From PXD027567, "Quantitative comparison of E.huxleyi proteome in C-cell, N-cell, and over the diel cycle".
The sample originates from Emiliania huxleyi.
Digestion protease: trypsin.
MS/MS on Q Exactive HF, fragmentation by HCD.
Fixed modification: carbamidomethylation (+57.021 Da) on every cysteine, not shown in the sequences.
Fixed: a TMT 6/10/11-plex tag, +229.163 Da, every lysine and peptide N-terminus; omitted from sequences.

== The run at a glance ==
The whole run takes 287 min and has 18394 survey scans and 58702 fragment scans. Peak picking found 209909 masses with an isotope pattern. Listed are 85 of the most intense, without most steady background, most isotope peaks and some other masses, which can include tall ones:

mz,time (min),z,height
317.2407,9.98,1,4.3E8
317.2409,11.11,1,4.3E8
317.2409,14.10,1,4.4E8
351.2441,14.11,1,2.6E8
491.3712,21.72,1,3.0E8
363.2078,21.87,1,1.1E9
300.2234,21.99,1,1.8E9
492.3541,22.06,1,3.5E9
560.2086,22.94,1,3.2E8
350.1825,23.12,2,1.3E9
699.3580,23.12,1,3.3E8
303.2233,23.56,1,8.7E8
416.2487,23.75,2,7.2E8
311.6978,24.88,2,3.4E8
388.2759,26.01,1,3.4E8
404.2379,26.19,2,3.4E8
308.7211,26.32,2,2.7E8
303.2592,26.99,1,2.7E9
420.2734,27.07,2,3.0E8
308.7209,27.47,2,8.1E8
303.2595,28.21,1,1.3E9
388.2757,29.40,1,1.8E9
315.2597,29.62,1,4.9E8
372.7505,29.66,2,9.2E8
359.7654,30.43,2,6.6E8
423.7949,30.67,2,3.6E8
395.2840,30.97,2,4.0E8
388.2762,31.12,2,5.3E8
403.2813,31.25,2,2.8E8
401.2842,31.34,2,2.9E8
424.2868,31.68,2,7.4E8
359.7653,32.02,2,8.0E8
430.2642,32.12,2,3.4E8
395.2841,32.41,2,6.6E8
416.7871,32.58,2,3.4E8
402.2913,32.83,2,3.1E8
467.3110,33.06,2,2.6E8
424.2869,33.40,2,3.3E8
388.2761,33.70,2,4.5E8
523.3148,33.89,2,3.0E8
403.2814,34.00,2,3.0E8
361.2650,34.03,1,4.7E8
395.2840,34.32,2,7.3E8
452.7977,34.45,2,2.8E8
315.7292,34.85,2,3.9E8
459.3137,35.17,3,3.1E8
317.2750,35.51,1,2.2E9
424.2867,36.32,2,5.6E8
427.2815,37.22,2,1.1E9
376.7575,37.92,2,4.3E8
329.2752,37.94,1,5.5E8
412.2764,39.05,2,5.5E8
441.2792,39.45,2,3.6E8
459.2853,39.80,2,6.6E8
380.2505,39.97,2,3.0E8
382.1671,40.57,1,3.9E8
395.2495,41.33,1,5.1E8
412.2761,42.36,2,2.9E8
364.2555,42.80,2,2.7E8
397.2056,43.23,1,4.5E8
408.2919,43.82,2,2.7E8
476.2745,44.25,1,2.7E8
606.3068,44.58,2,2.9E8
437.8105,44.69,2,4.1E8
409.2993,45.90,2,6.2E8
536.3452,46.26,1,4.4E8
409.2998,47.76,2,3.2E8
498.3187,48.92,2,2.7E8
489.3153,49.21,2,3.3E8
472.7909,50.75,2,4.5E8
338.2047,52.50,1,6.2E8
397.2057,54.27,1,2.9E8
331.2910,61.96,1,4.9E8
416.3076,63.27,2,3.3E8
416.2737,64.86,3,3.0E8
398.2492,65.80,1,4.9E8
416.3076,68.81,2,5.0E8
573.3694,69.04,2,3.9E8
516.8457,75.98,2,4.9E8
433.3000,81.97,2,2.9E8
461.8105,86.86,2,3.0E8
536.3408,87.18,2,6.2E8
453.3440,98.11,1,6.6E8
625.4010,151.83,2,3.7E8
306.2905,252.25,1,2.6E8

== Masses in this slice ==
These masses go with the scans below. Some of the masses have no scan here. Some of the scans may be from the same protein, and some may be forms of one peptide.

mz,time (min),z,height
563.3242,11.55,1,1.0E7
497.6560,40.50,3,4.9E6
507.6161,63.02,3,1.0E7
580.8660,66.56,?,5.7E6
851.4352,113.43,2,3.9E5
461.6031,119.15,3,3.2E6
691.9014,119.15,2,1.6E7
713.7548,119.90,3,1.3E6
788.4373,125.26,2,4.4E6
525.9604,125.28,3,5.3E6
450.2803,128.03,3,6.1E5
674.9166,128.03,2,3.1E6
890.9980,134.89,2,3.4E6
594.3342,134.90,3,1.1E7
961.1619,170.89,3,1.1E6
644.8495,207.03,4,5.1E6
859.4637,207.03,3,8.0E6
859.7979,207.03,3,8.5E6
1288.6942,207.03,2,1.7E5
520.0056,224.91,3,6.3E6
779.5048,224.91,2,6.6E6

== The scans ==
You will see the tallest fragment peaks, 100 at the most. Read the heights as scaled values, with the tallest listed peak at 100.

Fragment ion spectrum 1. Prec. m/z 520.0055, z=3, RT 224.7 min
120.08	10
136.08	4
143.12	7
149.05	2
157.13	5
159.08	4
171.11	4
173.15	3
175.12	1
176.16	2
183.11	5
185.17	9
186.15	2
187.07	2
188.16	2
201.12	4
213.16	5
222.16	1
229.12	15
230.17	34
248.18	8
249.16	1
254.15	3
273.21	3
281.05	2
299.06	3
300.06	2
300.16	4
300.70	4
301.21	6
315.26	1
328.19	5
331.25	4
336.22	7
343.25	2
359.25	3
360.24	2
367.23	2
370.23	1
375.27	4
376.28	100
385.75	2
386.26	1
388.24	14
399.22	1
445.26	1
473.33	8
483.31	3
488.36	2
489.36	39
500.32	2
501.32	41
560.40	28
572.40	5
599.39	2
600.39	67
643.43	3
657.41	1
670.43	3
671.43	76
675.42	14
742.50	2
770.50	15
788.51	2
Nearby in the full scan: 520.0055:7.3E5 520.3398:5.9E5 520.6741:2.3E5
Peak assignments: 376.28 y1; 489.36 y2; 560.40 y3; 675.42 y4; 788.51 y5; 301.21 b1; 388.24 b2; 501.32 b3; 600.39 b4; 671.43 b5; 770.50 b6; 359.25 y1-17; 657.41 y4-18; 385.75 y5-18^2; 370.23 b2-18; 483.31 b3-18; 273.21 a1; 360.24 a2; 473.33 a3; 572.40 a4; 643.43 a5; 742.50 a6; 143.12 internal VA-28; 159.08 internal DA-28; 171.11 internal VA; 183.11 internal SL-18; 185.17 internal LV-28; 187.07 internal DA; 201.12 internal SL; 213.16 internal LV; 229.12 internal ID; 300.16 internal IDA; 328.19 internal VID; 399.22 internal AVID; 230.17 intact tag
Top hit: ASLVAVIDAIK
ID confidence: very strong, 99%
Protein: Uncharacterized protein (EMIHUDRAFT_464972, R1BPC9)

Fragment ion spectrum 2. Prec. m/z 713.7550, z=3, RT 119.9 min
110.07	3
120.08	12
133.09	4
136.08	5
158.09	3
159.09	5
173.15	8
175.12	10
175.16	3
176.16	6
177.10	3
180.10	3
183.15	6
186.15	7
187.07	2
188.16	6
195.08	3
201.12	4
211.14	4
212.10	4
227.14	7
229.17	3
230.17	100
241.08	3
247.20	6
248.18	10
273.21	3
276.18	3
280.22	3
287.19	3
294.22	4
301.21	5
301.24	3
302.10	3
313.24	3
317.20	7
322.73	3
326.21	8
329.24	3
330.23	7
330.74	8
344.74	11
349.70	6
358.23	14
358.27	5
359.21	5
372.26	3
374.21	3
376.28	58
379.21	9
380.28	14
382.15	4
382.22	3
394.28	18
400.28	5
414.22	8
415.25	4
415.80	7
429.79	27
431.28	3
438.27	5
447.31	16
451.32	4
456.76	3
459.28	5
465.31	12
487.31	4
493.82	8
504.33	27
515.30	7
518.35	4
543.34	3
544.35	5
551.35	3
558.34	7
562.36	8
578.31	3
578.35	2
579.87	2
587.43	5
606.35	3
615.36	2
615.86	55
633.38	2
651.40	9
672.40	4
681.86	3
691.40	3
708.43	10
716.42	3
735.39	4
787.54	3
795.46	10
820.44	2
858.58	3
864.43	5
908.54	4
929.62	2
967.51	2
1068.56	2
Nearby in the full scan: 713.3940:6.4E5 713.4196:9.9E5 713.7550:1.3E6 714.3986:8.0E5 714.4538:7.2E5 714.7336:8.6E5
Peak assignments: 376.28 y1; 447.31 y2; 504.33 y3; 651.40 y4; 326.21 y4^2; 708.43 y5; 795.46 y6; 908.54 y7; 587.43 b1; 294.22 b1^2; 344.74 b2^2; 787.54 b3; 394.28 b3^2; 858.58 b4; 429.79 b4^2; 929.62 b5; 465.31 b5^2; 493.82 b6^2; 558.34 b7^2; 615.86 b8^2; 672.40 b9^2; 358.27 y1-18; 487.31 y3-17; 691.40 y5-17; 187.07 internal GE; 201.12 internal TV; 302.10 internal GED; 120.08 imm F; 230.17 intact tag
Top hit: KTVAAGEDLSGFGAK isolated at M+1
ID confidence: very strong, 99%
Protein: Uncharacterized protein (EMIHUDRAFT_464972, R1BPC9)

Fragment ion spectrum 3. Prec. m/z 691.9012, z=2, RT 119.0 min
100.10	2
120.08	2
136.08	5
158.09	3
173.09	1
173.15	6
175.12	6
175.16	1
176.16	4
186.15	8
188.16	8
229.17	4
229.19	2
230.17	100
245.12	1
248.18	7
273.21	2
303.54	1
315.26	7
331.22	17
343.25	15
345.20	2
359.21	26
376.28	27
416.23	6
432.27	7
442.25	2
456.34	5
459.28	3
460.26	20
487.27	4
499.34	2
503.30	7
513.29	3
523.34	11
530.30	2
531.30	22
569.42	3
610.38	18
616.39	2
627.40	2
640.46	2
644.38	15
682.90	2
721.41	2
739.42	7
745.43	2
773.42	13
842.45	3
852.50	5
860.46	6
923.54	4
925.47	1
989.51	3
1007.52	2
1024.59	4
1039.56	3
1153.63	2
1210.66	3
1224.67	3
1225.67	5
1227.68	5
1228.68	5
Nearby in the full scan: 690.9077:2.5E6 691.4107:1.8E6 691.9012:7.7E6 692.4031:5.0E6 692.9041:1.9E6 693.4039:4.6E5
Peak assignments: 376.28 y1; 523.34 y2; 610.38 y3; 739.42 y4; 852.50 y5; 923.54 y6; 1024.59 y7; 359.21 b1; 460.26 b2; 531.30 b3; 644.38 b4; 773.42 b5; 860.46 b6; 1007.52 b7; 721.41 y4-18; 442.25 b2-18; 513.29 b3-18; 842.45 b6-18; 989.51 b7-18; 331.22 a1; 432.27 a2; 503.30 a3; 616.39 a4; 745.43 a5; 682.90 p-18^2; 173.09 internal TA; 120.08 imm F; 230.17 intact tag
Top hit: ETALESFK
ID confidence: very strong, 99%
Protein: Uncharacterized protein (EMIHUDRAFT_464972, R1BPC9)

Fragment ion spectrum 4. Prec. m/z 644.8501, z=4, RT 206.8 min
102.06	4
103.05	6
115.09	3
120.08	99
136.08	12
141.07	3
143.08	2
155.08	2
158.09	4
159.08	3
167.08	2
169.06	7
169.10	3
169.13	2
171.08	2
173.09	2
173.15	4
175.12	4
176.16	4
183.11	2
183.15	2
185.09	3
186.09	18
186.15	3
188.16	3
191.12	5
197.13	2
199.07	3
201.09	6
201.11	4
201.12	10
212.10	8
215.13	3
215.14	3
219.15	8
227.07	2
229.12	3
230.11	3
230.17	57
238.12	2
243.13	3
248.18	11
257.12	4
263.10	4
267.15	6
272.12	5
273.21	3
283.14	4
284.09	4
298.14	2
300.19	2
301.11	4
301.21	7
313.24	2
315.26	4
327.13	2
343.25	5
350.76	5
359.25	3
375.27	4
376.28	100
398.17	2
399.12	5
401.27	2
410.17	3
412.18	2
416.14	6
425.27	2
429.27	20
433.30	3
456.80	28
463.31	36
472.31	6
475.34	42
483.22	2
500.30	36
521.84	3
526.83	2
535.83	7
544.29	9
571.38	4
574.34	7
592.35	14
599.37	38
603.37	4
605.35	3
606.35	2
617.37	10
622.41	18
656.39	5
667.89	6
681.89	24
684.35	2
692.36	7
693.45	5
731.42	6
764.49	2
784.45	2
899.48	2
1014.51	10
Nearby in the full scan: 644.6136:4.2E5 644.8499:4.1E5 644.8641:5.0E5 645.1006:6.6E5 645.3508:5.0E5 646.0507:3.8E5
Peak assignments: 376.28 y1; 475.34 y2; 622.41 y3; 693.45 y4; 764.49 y5; 301.21 b1; 429.27 b2; 500.30 b3; 599.37 b4; 656.39 b5; 784.45 b6; 899.48 b7; 1014.51 b8; 359.25 y1-17; 273.21 a1; 401.27 a2; 472.31 a3; 571.38 a4; 115.09 internal AA-28; 141.07 internal AS-18; 143.08 internal AA; 158.09 internal GQ-28; 159.08 internal AS; 173.09 internal AE-28; 186.09 internal GQ; 201.09 internal AE; 201.12 internal DL-28; 212.10 internal AAS-18; 229.12 internal DL; 230.11 internal AAS; 257.12 internal ANA; 272.12 internal AAE; 301.11 internal GQD; 416.14 internal GQDD; 102.06 imm E; 120.08 imm F; 230.17 intact tag
Top hit: AQAVGQDDLANAASAAEAAFVK
ID confidence: very strong, 99%
Protein: Uncharacterized protein (EMIHUDRAFT_464972, R1BPC9)

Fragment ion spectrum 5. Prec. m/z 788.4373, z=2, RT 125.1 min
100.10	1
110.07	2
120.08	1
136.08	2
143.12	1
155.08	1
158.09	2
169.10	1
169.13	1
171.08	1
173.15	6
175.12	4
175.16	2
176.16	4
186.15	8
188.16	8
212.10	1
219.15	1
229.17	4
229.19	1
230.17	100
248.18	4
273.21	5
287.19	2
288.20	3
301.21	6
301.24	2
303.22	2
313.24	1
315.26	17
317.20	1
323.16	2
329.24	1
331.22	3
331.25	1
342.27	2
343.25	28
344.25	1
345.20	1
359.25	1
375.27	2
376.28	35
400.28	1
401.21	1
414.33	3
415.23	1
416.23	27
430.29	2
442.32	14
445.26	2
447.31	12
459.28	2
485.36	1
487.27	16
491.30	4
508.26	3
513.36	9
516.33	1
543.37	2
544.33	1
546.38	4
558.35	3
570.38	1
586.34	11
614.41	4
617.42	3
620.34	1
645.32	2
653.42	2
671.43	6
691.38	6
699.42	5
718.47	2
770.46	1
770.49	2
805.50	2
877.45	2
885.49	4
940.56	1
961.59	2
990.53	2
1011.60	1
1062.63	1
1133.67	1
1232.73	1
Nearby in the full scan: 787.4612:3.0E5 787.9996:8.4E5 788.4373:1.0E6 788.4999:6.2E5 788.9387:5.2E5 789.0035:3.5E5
Peak assignments: 376.28 y1; 491.30 y2; 620.34 y3; 691.38 y4; 877.45 y6; 990.53 y7; 301.21 b1; 416.23 b2; 487.27 b3; 586.34 b4; 699.42 b5; 770.46 b6; 885.49 b7; 359.25 y1-17; 273.21 a1; 459.28 a3; 558.35 a4; 230.17 intact tag
Top hit: ADAVLADAEDK
ID confidence: very strong, 99%
Protein: Uncharacterized protein (EMIHUDRAFT_464972, R1BPC9)
Likely interfering peptide: IVATGVSTAVAK, charge 2, m/z 788.00; its peaks: 442.32 b2; 447.31 y2; 513.36 b3; 546.38 y3; 614.41 b4; 617.42 y4; 671.43 b5; 718.47 y5; 770.49 b6; 805.50 y6; 961.59 y8; 1062.63 y9; 1133.67 y10; 1232.73 y11

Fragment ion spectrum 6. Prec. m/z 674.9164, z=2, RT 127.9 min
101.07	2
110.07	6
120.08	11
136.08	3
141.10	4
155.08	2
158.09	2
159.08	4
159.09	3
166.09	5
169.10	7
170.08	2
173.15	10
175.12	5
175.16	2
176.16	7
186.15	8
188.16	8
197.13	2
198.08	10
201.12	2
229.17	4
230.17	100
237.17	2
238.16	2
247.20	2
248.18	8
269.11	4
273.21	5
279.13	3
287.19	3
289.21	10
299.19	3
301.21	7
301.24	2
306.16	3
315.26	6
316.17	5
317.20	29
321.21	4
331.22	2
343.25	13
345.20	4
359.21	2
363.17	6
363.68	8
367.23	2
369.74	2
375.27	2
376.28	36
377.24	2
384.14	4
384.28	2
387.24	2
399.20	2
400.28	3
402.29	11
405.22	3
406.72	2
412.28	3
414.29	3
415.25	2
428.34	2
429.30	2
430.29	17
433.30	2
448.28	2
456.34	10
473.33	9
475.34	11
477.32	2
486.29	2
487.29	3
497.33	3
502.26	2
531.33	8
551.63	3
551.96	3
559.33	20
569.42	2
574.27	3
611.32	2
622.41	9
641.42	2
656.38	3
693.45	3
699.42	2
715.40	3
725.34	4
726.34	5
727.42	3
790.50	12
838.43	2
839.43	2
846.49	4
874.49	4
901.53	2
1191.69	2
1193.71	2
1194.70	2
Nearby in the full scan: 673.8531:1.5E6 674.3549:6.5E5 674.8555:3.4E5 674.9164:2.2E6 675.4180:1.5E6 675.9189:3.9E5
Peak assignments: 376.28 y1; 475.34 y2; 622.41 y3; 693.45 y4; 790.50 y5; 317.20 b1; 430.29 b2; 559.33 b3; 656.38 b4; 727.42 b5; 874.49 b6; 387.24 y5-17^2; 901.53 y6-18; 412.28 b2-18; 289.21 a1; 402.29 a2; 531.33 a3; 699.42 a5; 846.49 a6; 316.17 internal PAF; 120.08 imm F; 230.17 intact tag
Top hit: SIEPAFVK
ID confidence: very strong, 99%
Protein: Uncharacterized protein (EMIHUDRAFT_464972, R1BPC9)

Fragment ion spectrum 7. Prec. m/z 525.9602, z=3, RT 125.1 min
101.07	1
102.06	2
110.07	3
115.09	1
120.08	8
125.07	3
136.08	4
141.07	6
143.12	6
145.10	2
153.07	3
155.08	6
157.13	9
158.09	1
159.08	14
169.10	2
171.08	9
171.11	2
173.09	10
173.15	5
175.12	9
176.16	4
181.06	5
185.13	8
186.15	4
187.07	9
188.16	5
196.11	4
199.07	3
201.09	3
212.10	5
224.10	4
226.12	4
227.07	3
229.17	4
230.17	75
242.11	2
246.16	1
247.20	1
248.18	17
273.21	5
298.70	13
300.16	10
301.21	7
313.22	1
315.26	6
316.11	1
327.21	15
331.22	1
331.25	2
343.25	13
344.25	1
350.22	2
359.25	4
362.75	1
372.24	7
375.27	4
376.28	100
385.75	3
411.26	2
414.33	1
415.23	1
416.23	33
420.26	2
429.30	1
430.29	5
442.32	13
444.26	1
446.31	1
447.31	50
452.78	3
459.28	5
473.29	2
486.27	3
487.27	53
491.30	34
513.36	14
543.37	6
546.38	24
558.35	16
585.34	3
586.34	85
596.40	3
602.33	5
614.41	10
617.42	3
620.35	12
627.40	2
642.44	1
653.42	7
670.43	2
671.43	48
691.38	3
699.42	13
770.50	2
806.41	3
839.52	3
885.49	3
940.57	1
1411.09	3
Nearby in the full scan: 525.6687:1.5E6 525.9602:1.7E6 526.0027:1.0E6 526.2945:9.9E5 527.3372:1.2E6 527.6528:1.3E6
Same neutral mass as scan 5, in a different charge state and at about the same time. Recurring here: scan 5's b3, b4, b5, b7, y1, y2, y3 and y4.
Peak assignments: 376.28 y1; 491.30 y2; 246.16 y2^2; 620.35 y3; 691.38 y4; 806.41 y5; 301.21 b1; 416.23 b2; 487.27 b3; 586.34 b4; 699.42 b5; 885.49 b7; 359.25 y1-17; 473.29 y2-18; 602.33 y3-18; 273.21 a1; 459.28 a3; 558.35 a4; 671.43 a5; 300.16 internal LAD; 316.11 internal DAE; 102.06 imm E; 230.17 intact tag
Top hit: ADAVLADAEDK
ID confidence: very strong, 99%
Protein: Uncharacterized protein (EMIHUDRAFT_464972, R1BPC9)

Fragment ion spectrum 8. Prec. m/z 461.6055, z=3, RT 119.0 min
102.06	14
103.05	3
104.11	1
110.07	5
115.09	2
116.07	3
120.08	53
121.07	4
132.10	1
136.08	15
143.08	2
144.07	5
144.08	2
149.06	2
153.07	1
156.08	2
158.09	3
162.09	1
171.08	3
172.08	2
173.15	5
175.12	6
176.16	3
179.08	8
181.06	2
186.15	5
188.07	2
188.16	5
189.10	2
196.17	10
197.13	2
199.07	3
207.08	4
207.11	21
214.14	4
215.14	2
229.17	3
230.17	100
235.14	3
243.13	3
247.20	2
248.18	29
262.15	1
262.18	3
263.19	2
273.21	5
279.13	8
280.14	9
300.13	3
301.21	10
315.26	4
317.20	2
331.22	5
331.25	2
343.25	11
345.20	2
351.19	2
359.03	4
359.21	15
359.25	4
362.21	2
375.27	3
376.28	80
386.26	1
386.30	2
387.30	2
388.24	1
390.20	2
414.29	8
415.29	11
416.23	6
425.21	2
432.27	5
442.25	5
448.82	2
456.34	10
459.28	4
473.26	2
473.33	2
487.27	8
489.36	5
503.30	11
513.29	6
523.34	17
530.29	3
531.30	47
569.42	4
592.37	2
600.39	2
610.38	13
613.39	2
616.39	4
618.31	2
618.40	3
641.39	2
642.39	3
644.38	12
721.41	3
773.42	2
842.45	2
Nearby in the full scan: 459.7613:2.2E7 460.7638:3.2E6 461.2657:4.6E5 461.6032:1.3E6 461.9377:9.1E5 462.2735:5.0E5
Same neutral mass as scan 3, at another charge and at about the same time. Recurring here: scan 3's b1, b3, b4, b5, y1, y2 and y3.
Peak assignments: 376.28 y1; 523.34 y2; 262.18 y2^2; 610.38 y3; 359.21 b1; 531.30 b3; 644.38 b4; 773.42 b5; 359.25 y1-17; 592.37 y3-18; 721.41 y4-18; 442.25 b2-18; 513.29 b3-18; 842.45 b6-18; 331.22 a1; 432.27 a2; 503.30 a3; 616.39 a4; 102.06 imm E; 120.08 imm F; 230.17 intact tag
Top hit: ETALESFK
ID confidence: strong, 95%
Protein: Uncharacterized protein (EMIHUDRAFT_464972, R1BPC9)

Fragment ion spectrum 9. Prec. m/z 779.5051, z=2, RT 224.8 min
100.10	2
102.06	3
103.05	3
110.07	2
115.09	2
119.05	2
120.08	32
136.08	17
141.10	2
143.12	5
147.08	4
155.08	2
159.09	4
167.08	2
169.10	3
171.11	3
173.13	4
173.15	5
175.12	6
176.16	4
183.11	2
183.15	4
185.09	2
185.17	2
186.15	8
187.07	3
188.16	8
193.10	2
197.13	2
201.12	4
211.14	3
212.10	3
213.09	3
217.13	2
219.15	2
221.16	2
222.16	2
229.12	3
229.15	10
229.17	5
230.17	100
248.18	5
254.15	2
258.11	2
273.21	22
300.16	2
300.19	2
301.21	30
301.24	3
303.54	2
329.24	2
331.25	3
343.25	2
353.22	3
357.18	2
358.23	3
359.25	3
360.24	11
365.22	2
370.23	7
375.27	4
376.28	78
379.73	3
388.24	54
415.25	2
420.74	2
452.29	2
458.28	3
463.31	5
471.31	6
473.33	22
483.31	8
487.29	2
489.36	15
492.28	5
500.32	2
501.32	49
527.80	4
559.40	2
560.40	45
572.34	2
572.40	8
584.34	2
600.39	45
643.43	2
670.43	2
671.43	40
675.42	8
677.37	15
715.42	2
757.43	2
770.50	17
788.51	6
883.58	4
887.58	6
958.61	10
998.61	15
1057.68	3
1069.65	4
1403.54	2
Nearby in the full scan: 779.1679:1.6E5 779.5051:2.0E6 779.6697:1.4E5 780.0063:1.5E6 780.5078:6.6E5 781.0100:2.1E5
The same neutral mass as scan 1, at another charge and at about the same time. Shared peaks include scan 1's b4, b5, b6, y1, y2, y3, y4 and y5.
Peak assignments: 376.28 y1; 489.36 y2; 560.40 y3; 675.42 y4; 788.51 y5; 887.58 y6; 958.61 y7; 1057.68 y8; 301.21 b1; 388.24 b2; 501.32 b3; 600.39 b4; 671.43 b5; 770.50 b6; 883.58 b7; 998.61 b8; 1069.65 b9; 359.25 y1-17; 370.23 b2-18; 483.31 b3-18; 273.21 a1; 360.24 a2; 473.33 a3; 572.40 a4; 643.43 a5; 143.12 internal VA-28; 171.11 internal VA; 173.13 internal SL-28; 183.11 internal SL-18; 187.07 internal DA; 201.12 internal SL; 229.12 internal ID; 300.16 internal IDA; 300.19 internal SLV; 230.17 intact tag
Top hit: ASLVAVIDAIK
ID confidence: very strong, 99%
Protein: Uncharacterized protein (EMIHUDRAFT_464972, R1BPC9)

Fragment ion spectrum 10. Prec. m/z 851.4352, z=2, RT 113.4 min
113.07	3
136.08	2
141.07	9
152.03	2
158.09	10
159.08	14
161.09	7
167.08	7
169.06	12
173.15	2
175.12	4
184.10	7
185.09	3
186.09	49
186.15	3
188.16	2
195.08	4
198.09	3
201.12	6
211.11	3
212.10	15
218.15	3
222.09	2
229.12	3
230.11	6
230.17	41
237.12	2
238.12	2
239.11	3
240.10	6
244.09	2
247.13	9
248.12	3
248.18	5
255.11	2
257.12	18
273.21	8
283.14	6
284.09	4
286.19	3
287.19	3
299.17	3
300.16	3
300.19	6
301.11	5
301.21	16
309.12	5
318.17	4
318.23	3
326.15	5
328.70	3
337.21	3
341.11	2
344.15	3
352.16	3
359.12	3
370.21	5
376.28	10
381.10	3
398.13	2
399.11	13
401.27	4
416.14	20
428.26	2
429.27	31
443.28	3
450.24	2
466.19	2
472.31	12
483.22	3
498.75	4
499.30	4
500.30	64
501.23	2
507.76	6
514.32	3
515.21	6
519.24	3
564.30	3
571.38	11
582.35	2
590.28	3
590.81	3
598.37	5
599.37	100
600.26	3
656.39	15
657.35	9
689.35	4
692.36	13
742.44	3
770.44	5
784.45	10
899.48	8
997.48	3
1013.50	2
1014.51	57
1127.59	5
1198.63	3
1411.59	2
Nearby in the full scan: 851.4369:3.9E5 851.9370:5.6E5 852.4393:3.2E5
Relative to scan 4, this peptide measures about 874.52 Da lighter. Recurring here: that scan's b1, b2, b3, b4, b5, b6, b7 and b8.
Peak assignments: 161.09 y2; 248.12 y3; 301.21 b1; 429.27 b2; 500.30 b3; 599.37 b4; 656.39 b5; 784.45 b6; 899.48 b7; 1014.51 b8; 1127.59 b9; 1198.63 b10; 230.11 y3-18; 582.35 b4-17; 997.48 b8-17; 273.21 a1; 401.27 a2; 472.31 a3; 571.38 a4; 141.07 internal AS-18; 158.09 internal GQ-28; 159.08 internal AS; 186.09 internal GQ; 201.12 internal DL-28; 229.12 internal DL; 244.09 internal QD; 257.12 internal ANA; 299.17 internal QAV; 300.16 internal DLA; 301.11 internal GQD; 344.15 internal DDL; 359.12 internal QDD; 370.21 internal LANA; 416.14 internal GQDD; 230.17 intact tag
Top hit: AQAVGQDDLANAASAA
ID confidence: very strong, 99%
Protein: Uncharacterized protein (EMIHUDRAFT_464972, R1BPC9)

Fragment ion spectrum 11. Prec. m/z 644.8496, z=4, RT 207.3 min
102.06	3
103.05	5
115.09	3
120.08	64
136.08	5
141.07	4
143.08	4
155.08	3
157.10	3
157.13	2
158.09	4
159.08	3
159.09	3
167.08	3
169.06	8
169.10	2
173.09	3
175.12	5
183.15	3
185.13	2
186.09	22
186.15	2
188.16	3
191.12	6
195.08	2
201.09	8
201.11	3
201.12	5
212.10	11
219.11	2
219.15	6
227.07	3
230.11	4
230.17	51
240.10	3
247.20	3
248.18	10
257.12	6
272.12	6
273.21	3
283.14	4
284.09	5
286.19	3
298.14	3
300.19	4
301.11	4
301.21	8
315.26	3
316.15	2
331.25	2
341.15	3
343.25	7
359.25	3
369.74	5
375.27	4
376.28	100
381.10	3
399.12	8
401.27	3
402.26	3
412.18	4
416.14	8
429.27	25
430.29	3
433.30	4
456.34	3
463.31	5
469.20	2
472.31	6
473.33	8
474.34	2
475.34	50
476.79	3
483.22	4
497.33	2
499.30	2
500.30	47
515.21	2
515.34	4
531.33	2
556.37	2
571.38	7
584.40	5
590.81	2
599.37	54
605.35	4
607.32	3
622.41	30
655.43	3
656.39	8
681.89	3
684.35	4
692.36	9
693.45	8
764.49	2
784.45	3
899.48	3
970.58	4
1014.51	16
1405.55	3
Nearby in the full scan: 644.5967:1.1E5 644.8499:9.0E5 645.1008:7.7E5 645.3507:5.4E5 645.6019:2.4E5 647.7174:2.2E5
Same precursor as scan 4. Recurring here: that scan's b6, b7, b8, y1, y2, y3, y4 and y5.
Peak assignments: 376.28 y1; 475.34 y2; 622.41 y3; 693.45 y4; 764.49 y5; 301.21 b1; 429.27 b2; 500.30 b3; 599.37 b4; 656.39 b5; 784.45 b6; 899.48 b7; 1014.51 b8; 359.25 y1-17; 273.21 a1; 401.27 a2; 472.31 a3; 571.38 a4; 115.09 internal AA-28; 141.07 internal AS-18; 143.08 internal AA; 157.10 internal VG; 157.13 internal LA-28; 158.09 internal GQ-28; 159.08 internal AS; 173.09 internal AE-28; 185.13 internal LA; 186.09 internal GQ; 191.12 internal AF-28; 201.09 internal AE; 212.10 internal AAS-18; 219.11 internal AF; 230.11 internal AAS; 257.12 internal ANA; 272.12 internal AAE; 301.11 internal GQD; 416.14 internal GQDD; 102.06 imm E; 120.08 imm F; 230.17 intact tag
Top hit: AQAVGQDDLANAASAAEAAFVK
ID confidence: very strong, 99%
Protein: Uncharacterized protein (EMIHUDRAFT_464972, R1BPC9)

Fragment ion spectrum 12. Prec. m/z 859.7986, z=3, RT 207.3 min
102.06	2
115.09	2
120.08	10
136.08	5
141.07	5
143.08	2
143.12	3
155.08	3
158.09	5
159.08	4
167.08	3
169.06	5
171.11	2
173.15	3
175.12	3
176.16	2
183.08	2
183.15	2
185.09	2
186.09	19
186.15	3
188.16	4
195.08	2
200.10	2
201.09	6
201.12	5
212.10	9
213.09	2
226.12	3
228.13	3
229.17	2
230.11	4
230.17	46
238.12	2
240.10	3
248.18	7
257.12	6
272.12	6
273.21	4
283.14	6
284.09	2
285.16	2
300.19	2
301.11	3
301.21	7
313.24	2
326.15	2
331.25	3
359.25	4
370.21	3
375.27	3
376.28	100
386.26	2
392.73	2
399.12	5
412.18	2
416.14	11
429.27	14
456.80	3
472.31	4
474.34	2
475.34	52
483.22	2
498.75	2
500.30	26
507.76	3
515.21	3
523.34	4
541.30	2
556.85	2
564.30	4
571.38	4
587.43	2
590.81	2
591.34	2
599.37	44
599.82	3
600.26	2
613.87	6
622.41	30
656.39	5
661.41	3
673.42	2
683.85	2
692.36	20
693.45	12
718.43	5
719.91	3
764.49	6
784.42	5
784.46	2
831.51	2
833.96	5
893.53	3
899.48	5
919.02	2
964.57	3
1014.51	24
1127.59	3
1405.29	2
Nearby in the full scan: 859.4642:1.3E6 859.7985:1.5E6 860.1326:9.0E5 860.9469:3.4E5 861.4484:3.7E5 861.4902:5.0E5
Peak assignments: 376.28 y1; 475.34 y2; 622.41 y3; 693.45 y4; 764.49 y5; 893.53 y6; 964.57 y7; 301.21 b1; 429.27 b2; 500.30 b3; 599.37 b4; 656.39 b5; 784.46 b6; 899.48 b7; 1014.51 b8; 1127.59 b9; 359.25 y1-17; 273.21 a1; 472.31 a3; 571.38 a4; 115.09 internal AA-28; 141.07 internal AS-18; 143.08 internal AA; 143.12 internal AV-28; 158.09 internal GQ-28; 159.08 internal AS; 171.11 internal AV; 183.08 internal AE-18; 186.09 internal GQ; 200.10 internal QA; 201.09 internal AE; 212.10 internal AAS-18; 228.13 internal AVG; 230.11 internal AAS; 257.12 internal ANA; 272.12 internal AAE; 285.16 internal VGQ; 301.11 internal GQD; 370.21 internal LANA; 416.14 internal GQDD; 102.06 imm E; 120.08 imm F; 230.17 intact tag
Top hit: AQAVGQDDLANAASAAEAAFVK isolated at M+1
ID confidence: very strong, 99%
Protein: Uncharacterized protein (EMIHUDRAFT_464972, R1BPC9)

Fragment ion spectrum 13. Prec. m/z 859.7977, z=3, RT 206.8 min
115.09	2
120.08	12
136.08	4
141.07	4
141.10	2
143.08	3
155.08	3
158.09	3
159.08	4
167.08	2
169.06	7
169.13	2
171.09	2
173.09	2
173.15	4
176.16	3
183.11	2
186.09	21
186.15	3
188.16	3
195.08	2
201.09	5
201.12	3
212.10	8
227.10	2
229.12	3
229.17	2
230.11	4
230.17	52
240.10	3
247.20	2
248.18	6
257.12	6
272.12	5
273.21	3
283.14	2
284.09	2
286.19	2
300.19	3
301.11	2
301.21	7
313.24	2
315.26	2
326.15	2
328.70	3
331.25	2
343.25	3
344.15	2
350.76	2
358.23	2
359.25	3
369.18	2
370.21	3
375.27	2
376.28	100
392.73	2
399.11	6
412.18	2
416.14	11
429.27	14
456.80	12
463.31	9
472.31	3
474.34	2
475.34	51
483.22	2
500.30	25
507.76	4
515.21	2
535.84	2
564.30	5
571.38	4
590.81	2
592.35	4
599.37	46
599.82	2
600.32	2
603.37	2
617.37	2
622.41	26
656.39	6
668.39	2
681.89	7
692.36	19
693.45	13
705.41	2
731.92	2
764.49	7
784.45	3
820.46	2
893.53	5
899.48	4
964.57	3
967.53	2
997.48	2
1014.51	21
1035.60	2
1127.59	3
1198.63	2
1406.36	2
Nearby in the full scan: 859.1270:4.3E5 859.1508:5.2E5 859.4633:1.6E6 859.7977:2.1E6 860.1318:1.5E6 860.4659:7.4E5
Peak assignments: 376.28 y1; 475.34 y2; 622.41 y3; 693.45 y4; 764.49 y5; 893.53 y6; 964.57 y7; 1035.60 y8; 301.21 b1; 429.27 b2; 500.30 b3; 599.37 b4; 656.39 b5; 784.45 b6; 899.48 b7; 1014.51 b8; 1127.59 b9; 1198.63 b10; 359.25 y1-17; 997.48 b8-17; 273.21 a1; 472.31 a3; 571.38 a4; 115.09 internal AA-28; 141.07 internal AS-18; 143.08 internal AA; 158.09 internal GQ-28; 159.08 internal AS; 173.09 internal AE-28; 186.09 internal GQ; 201.09 internal AE; 201.12 internal DL-28; 212.10 internal AAS-18; 229.12 internal DL; 230.11 internal AAS; 257.12 internal ANA; 272.12 internal AAE; 301.11 internal GQD; 344.15 internal DDL; 370.21 internal LANA; 416.14 internal GQDD; 120.08 imm F; 230.17 intact tag
Top hit: AQAVGQDDLANAASAAEAAFVK isolated at M+1
ID confidence: very strong, 99%
Protein: Uncharacterized protein (EMIHUDRAFT_464972, R1BPC9)

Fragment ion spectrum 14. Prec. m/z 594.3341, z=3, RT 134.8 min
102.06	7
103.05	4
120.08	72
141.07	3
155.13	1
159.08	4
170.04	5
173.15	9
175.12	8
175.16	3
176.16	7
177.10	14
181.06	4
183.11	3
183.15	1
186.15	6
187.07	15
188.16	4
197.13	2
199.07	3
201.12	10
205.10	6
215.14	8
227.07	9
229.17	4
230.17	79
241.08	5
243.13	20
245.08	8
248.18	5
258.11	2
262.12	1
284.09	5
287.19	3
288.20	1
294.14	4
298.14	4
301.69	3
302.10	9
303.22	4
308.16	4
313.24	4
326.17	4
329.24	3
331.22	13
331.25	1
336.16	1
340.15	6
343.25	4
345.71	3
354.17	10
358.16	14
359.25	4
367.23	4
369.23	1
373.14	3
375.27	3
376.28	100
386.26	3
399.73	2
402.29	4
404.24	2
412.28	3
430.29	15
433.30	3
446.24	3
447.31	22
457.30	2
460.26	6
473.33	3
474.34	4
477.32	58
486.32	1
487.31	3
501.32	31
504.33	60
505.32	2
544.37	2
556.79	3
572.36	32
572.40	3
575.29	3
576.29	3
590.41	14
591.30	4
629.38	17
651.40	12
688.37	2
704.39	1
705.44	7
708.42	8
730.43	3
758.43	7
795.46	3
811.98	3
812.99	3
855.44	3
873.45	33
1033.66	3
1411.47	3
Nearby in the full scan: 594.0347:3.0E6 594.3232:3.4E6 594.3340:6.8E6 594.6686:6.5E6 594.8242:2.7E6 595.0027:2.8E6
Peak assignments: 376.28 y1; 447.31 y2; 504.33 y3; 651.40 y4; 708.42 y5; 795.46 y6; 331.22 b1; 430.29 b2; 501.32 b3; 572.36 b4; 629.38 b5; 758.43 b6; 873.45 b7; 359.25 y1-17; 486.32 y3-18; 487.31 y3-17; 412.28 b2-18; 855.44 b7-18; 303.22 a1; 402.29 a2; 473.33 a3; 544.37 a4; 730.43 a6; 159.08 internal GE-28; 177.10 internal GF-28; 183.11 internal LS-18; 187.07 internal GE; 201.12 internal LS; 205.10 internal GF; 227.07 internal ED-18; 245.08 internal ED; 258.11 internal AGE; 262.12 internal GFG; 284.09 internal GED-18; 302.10 internal GED; 340.15 internal EDL-18; 358.16 internal EDL; 373.14 internal AGED; 102.06 imm E; 120.08 imm F; 230.17 intact tag
Top hit: TVAAGEDLSGFGAK
ID confidence: very strong, 99%
Protein: Uncharacterized protein (EMIHUDRAFT_464972, R1BPC9)

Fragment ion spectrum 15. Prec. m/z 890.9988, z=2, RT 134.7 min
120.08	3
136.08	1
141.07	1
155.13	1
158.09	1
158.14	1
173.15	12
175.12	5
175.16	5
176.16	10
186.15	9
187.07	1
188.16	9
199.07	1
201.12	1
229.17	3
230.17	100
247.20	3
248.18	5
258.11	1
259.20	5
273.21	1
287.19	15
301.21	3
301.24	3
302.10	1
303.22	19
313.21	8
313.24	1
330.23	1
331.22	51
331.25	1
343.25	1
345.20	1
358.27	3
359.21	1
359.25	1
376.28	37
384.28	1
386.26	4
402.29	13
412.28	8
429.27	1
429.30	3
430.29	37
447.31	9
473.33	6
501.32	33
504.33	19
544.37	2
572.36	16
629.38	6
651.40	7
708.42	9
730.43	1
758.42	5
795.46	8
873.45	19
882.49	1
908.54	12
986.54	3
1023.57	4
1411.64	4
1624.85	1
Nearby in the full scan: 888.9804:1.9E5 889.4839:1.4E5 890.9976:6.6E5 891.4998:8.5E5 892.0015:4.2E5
Same neutral mass as scan 14, in a different charge state and at about the same time. The peaks in common include that scan's b6, b7, y1, y2, y3, y4, y5 and y6.
Peak assignments: 376.28 y1; 447.31 y2; 504.33 y3; 651.40 y4; 708.42 y5; 795.46 y6; 908.54 y7; 1023.57 y8; 331.22 b1; 430.29 b2; 501.32 b3; 572.36 b4; 629.38 b5; 758.42 b6; 873.45 b7; 986.54 b8; 358.27 y1-18; 359.25 y1-17; 429.30 y2-18; 412.28 b2-18; 303.22 a1; 402.29 a2; 473.33 a3; 544.37 a4; 730.43 a6; 187.07 internal GE; 201.12 internal LS; 258.11 internal AGE; 302.10 internal GED; 120.08 imm F; 230.17 intact tag
Top hit: TVAAGEDLSGFGAK
ID confidence: very strong, 99%
Protein: Uncharacterized protein (EMIHUDRAFT_464972, R1BPC9)

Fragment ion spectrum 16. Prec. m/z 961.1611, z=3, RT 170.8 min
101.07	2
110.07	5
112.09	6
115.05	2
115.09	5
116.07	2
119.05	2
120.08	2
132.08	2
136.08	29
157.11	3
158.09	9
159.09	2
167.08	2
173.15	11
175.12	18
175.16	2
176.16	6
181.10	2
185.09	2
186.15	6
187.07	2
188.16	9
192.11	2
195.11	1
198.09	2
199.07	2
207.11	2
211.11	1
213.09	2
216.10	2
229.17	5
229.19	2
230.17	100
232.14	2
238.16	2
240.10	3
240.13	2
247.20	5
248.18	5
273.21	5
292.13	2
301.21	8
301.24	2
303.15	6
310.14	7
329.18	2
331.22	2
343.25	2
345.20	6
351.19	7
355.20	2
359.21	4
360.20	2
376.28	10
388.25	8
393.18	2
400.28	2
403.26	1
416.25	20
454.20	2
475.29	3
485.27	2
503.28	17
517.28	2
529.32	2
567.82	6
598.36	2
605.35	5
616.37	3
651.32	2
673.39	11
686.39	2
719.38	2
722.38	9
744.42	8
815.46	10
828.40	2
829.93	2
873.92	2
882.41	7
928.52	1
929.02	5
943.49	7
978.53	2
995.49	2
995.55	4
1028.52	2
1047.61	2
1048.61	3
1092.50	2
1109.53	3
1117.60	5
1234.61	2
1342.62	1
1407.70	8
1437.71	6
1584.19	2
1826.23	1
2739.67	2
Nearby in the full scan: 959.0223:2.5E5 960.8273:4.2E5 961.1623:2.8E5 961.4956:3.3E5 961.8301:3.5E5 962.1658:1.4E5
Peak assignments: 175.12 y1; 232.14 y2; 360.20 y3; 651.32 y5; 882.41 y8; 995.49 y9; 1109.53 y10; 1437.71 y13; 873.92 y16^2; 416.25 b1; 503.28 b2; 616.37 b3; 673.39 b4; 744.42 b5; 815.46 b6; 978.53 b7; 567.82 b8^2; 722.38 b11^2; 829.93 b13^2; 943.49 b15^2; 157.11 y1-18; 158.09 y1-17; 1092.50 y10-17; 485.27 b2-18; 598.36 b3-18; 1117.60 b8-17; 388.25 a1; 475.29 a2; 310.14 internal PPD; 329.18 internal TNI; 101.07 imm Q; 112.09 imm R-17; 136.08 imm Y; 159.09 imm W; 230.17 intact tag
Top hit: WSLGAAYRPPDTNINLSGSYQQGR isolated at M+1
ID confidence: very strong, 99%
Protein: Uncharacterized protein (EMIHUDRAFT_464972, R1BPC9)

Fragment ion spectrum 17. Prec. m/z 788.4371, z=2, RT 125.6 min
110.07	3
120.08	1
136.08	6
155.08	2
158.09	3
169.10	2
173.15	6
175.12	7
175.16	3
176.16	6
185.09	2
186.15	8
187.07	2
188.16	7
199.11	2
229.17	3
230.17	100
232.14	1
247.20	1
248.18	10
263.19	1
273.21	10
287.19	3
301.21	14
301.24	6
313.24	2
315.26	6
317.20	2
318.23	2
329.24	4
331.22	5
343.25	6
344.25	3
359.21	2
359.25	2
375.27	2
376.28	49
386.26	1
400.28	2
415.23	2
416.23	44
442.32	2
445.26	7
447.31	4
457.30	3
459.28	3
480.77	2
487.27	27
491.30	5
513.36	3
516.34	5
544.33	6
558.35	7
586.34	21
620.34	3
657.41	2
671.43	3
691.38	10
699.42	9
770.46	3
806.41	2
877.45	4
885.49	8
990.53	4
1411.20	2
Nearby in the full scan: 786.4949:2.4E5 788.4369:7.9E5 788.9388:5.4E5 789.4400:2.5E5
The same precursor as scan 5. The peaks in common include that scan's b6, b7, y1, y2, y3, y4, y6 and y7.
Peak assignments: 376.28 y1; 491.30 y2; 620.34 y3; 691.38 y4; 806.41 y5; 877.45 y6; 990.53 y7; 301.21 b1; 416.23 b2; 487.27 b3; 586.34 b4; 699.42 b5; 770.46 b6; 885.49 b7; 359.25 y1-17; 273.21 a1; 459.28 a3; 558.35 a4; 671.43 a5; 187.07 internal DA; 230.17 intact tag
Top hit: ADAVLADAEDK
ID confidence: very strong, 99%
Protein: Uncharacterized protein (EMIHUDRAFT_464972, R1BPC9)

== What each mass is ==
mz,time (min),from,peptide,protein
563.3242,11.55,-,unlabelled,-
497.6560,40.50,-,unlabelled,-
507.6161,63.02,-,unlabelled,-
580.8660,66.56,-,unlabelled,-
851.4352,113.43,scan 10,AQAVGQDDLANAASAA,Uncharacterized protein (R1BPC9)
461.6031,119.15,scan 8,ETALESFK,Uncharacterized protein (R1BPC9)
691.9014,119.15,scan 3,ETALESFK,Uncharacterized protein (R1BPC9)
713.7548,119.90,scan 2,KTVAAGEDLSGFGAK isolated at M+1,Uncharacterized protein (R1BPC9)
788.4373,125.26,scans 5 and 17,ADAVLADAEDK,Uncharacterized protein (R1BPC9)
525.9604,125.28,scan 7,ADAVLADAEDK,Uncharacterized protein (R1BPC9)
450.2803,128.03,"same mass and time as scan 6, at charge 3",SIEPAFVK,Uncharacterized protein (R1BPC9)
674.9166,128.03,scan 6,SIEPAFVK,Uncharacterized protein (R1BPC9)
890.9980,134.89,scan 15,TVAAGEDLSGFGAK,Uncharacterized protein (R1BPC9)
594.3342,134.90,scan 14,TVAAGEDLSGFGAK,Uncharacterized protein (R1BPC9)
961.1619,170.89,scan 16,WSLGAAYRPPDTNINLSGSYQQGR isolated at M+1,Uncharacterized protein (R1BPC9)
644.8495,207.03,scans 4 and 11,AQAVGQDDLANAASAAEAAFVK,Uncharacterized protein (R1BPC9)
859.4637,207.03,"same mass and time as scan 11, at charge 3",AQAVGQDDLANAASAAEAAFVK,Uncharacterized protein (R1BPC9)
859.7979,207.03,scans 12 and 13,AQAVGQDDLANAASAAEAAFVK isolated at M+1,Uncharacterized protein (R1BPC9)
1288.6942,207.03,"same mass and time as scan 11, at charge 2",AQAVGQDDLANAASAAEAAFVK,Uncharacterized protein (R1BPC9)
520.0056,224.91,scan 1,ASLVAVIDAIK,Uncharacterized protein (R1BPC9)
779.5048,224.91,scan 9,ASLVAVIDAIK,Uncharacterized protein (R1BPC9)

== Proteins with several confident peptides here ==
- Scans 1, 2, 3, 4, 5, 6, 7, 8, 9, 10, 11, 12, 13, 14, 15, 16 and 17: 9 peptides of Uncharacterized protein (EMIHUDRAFT_464972, R1BPC9). These scans cover residues 71-96, 126-133, 140-169, 188-198 and 244-267 of its 305 residues.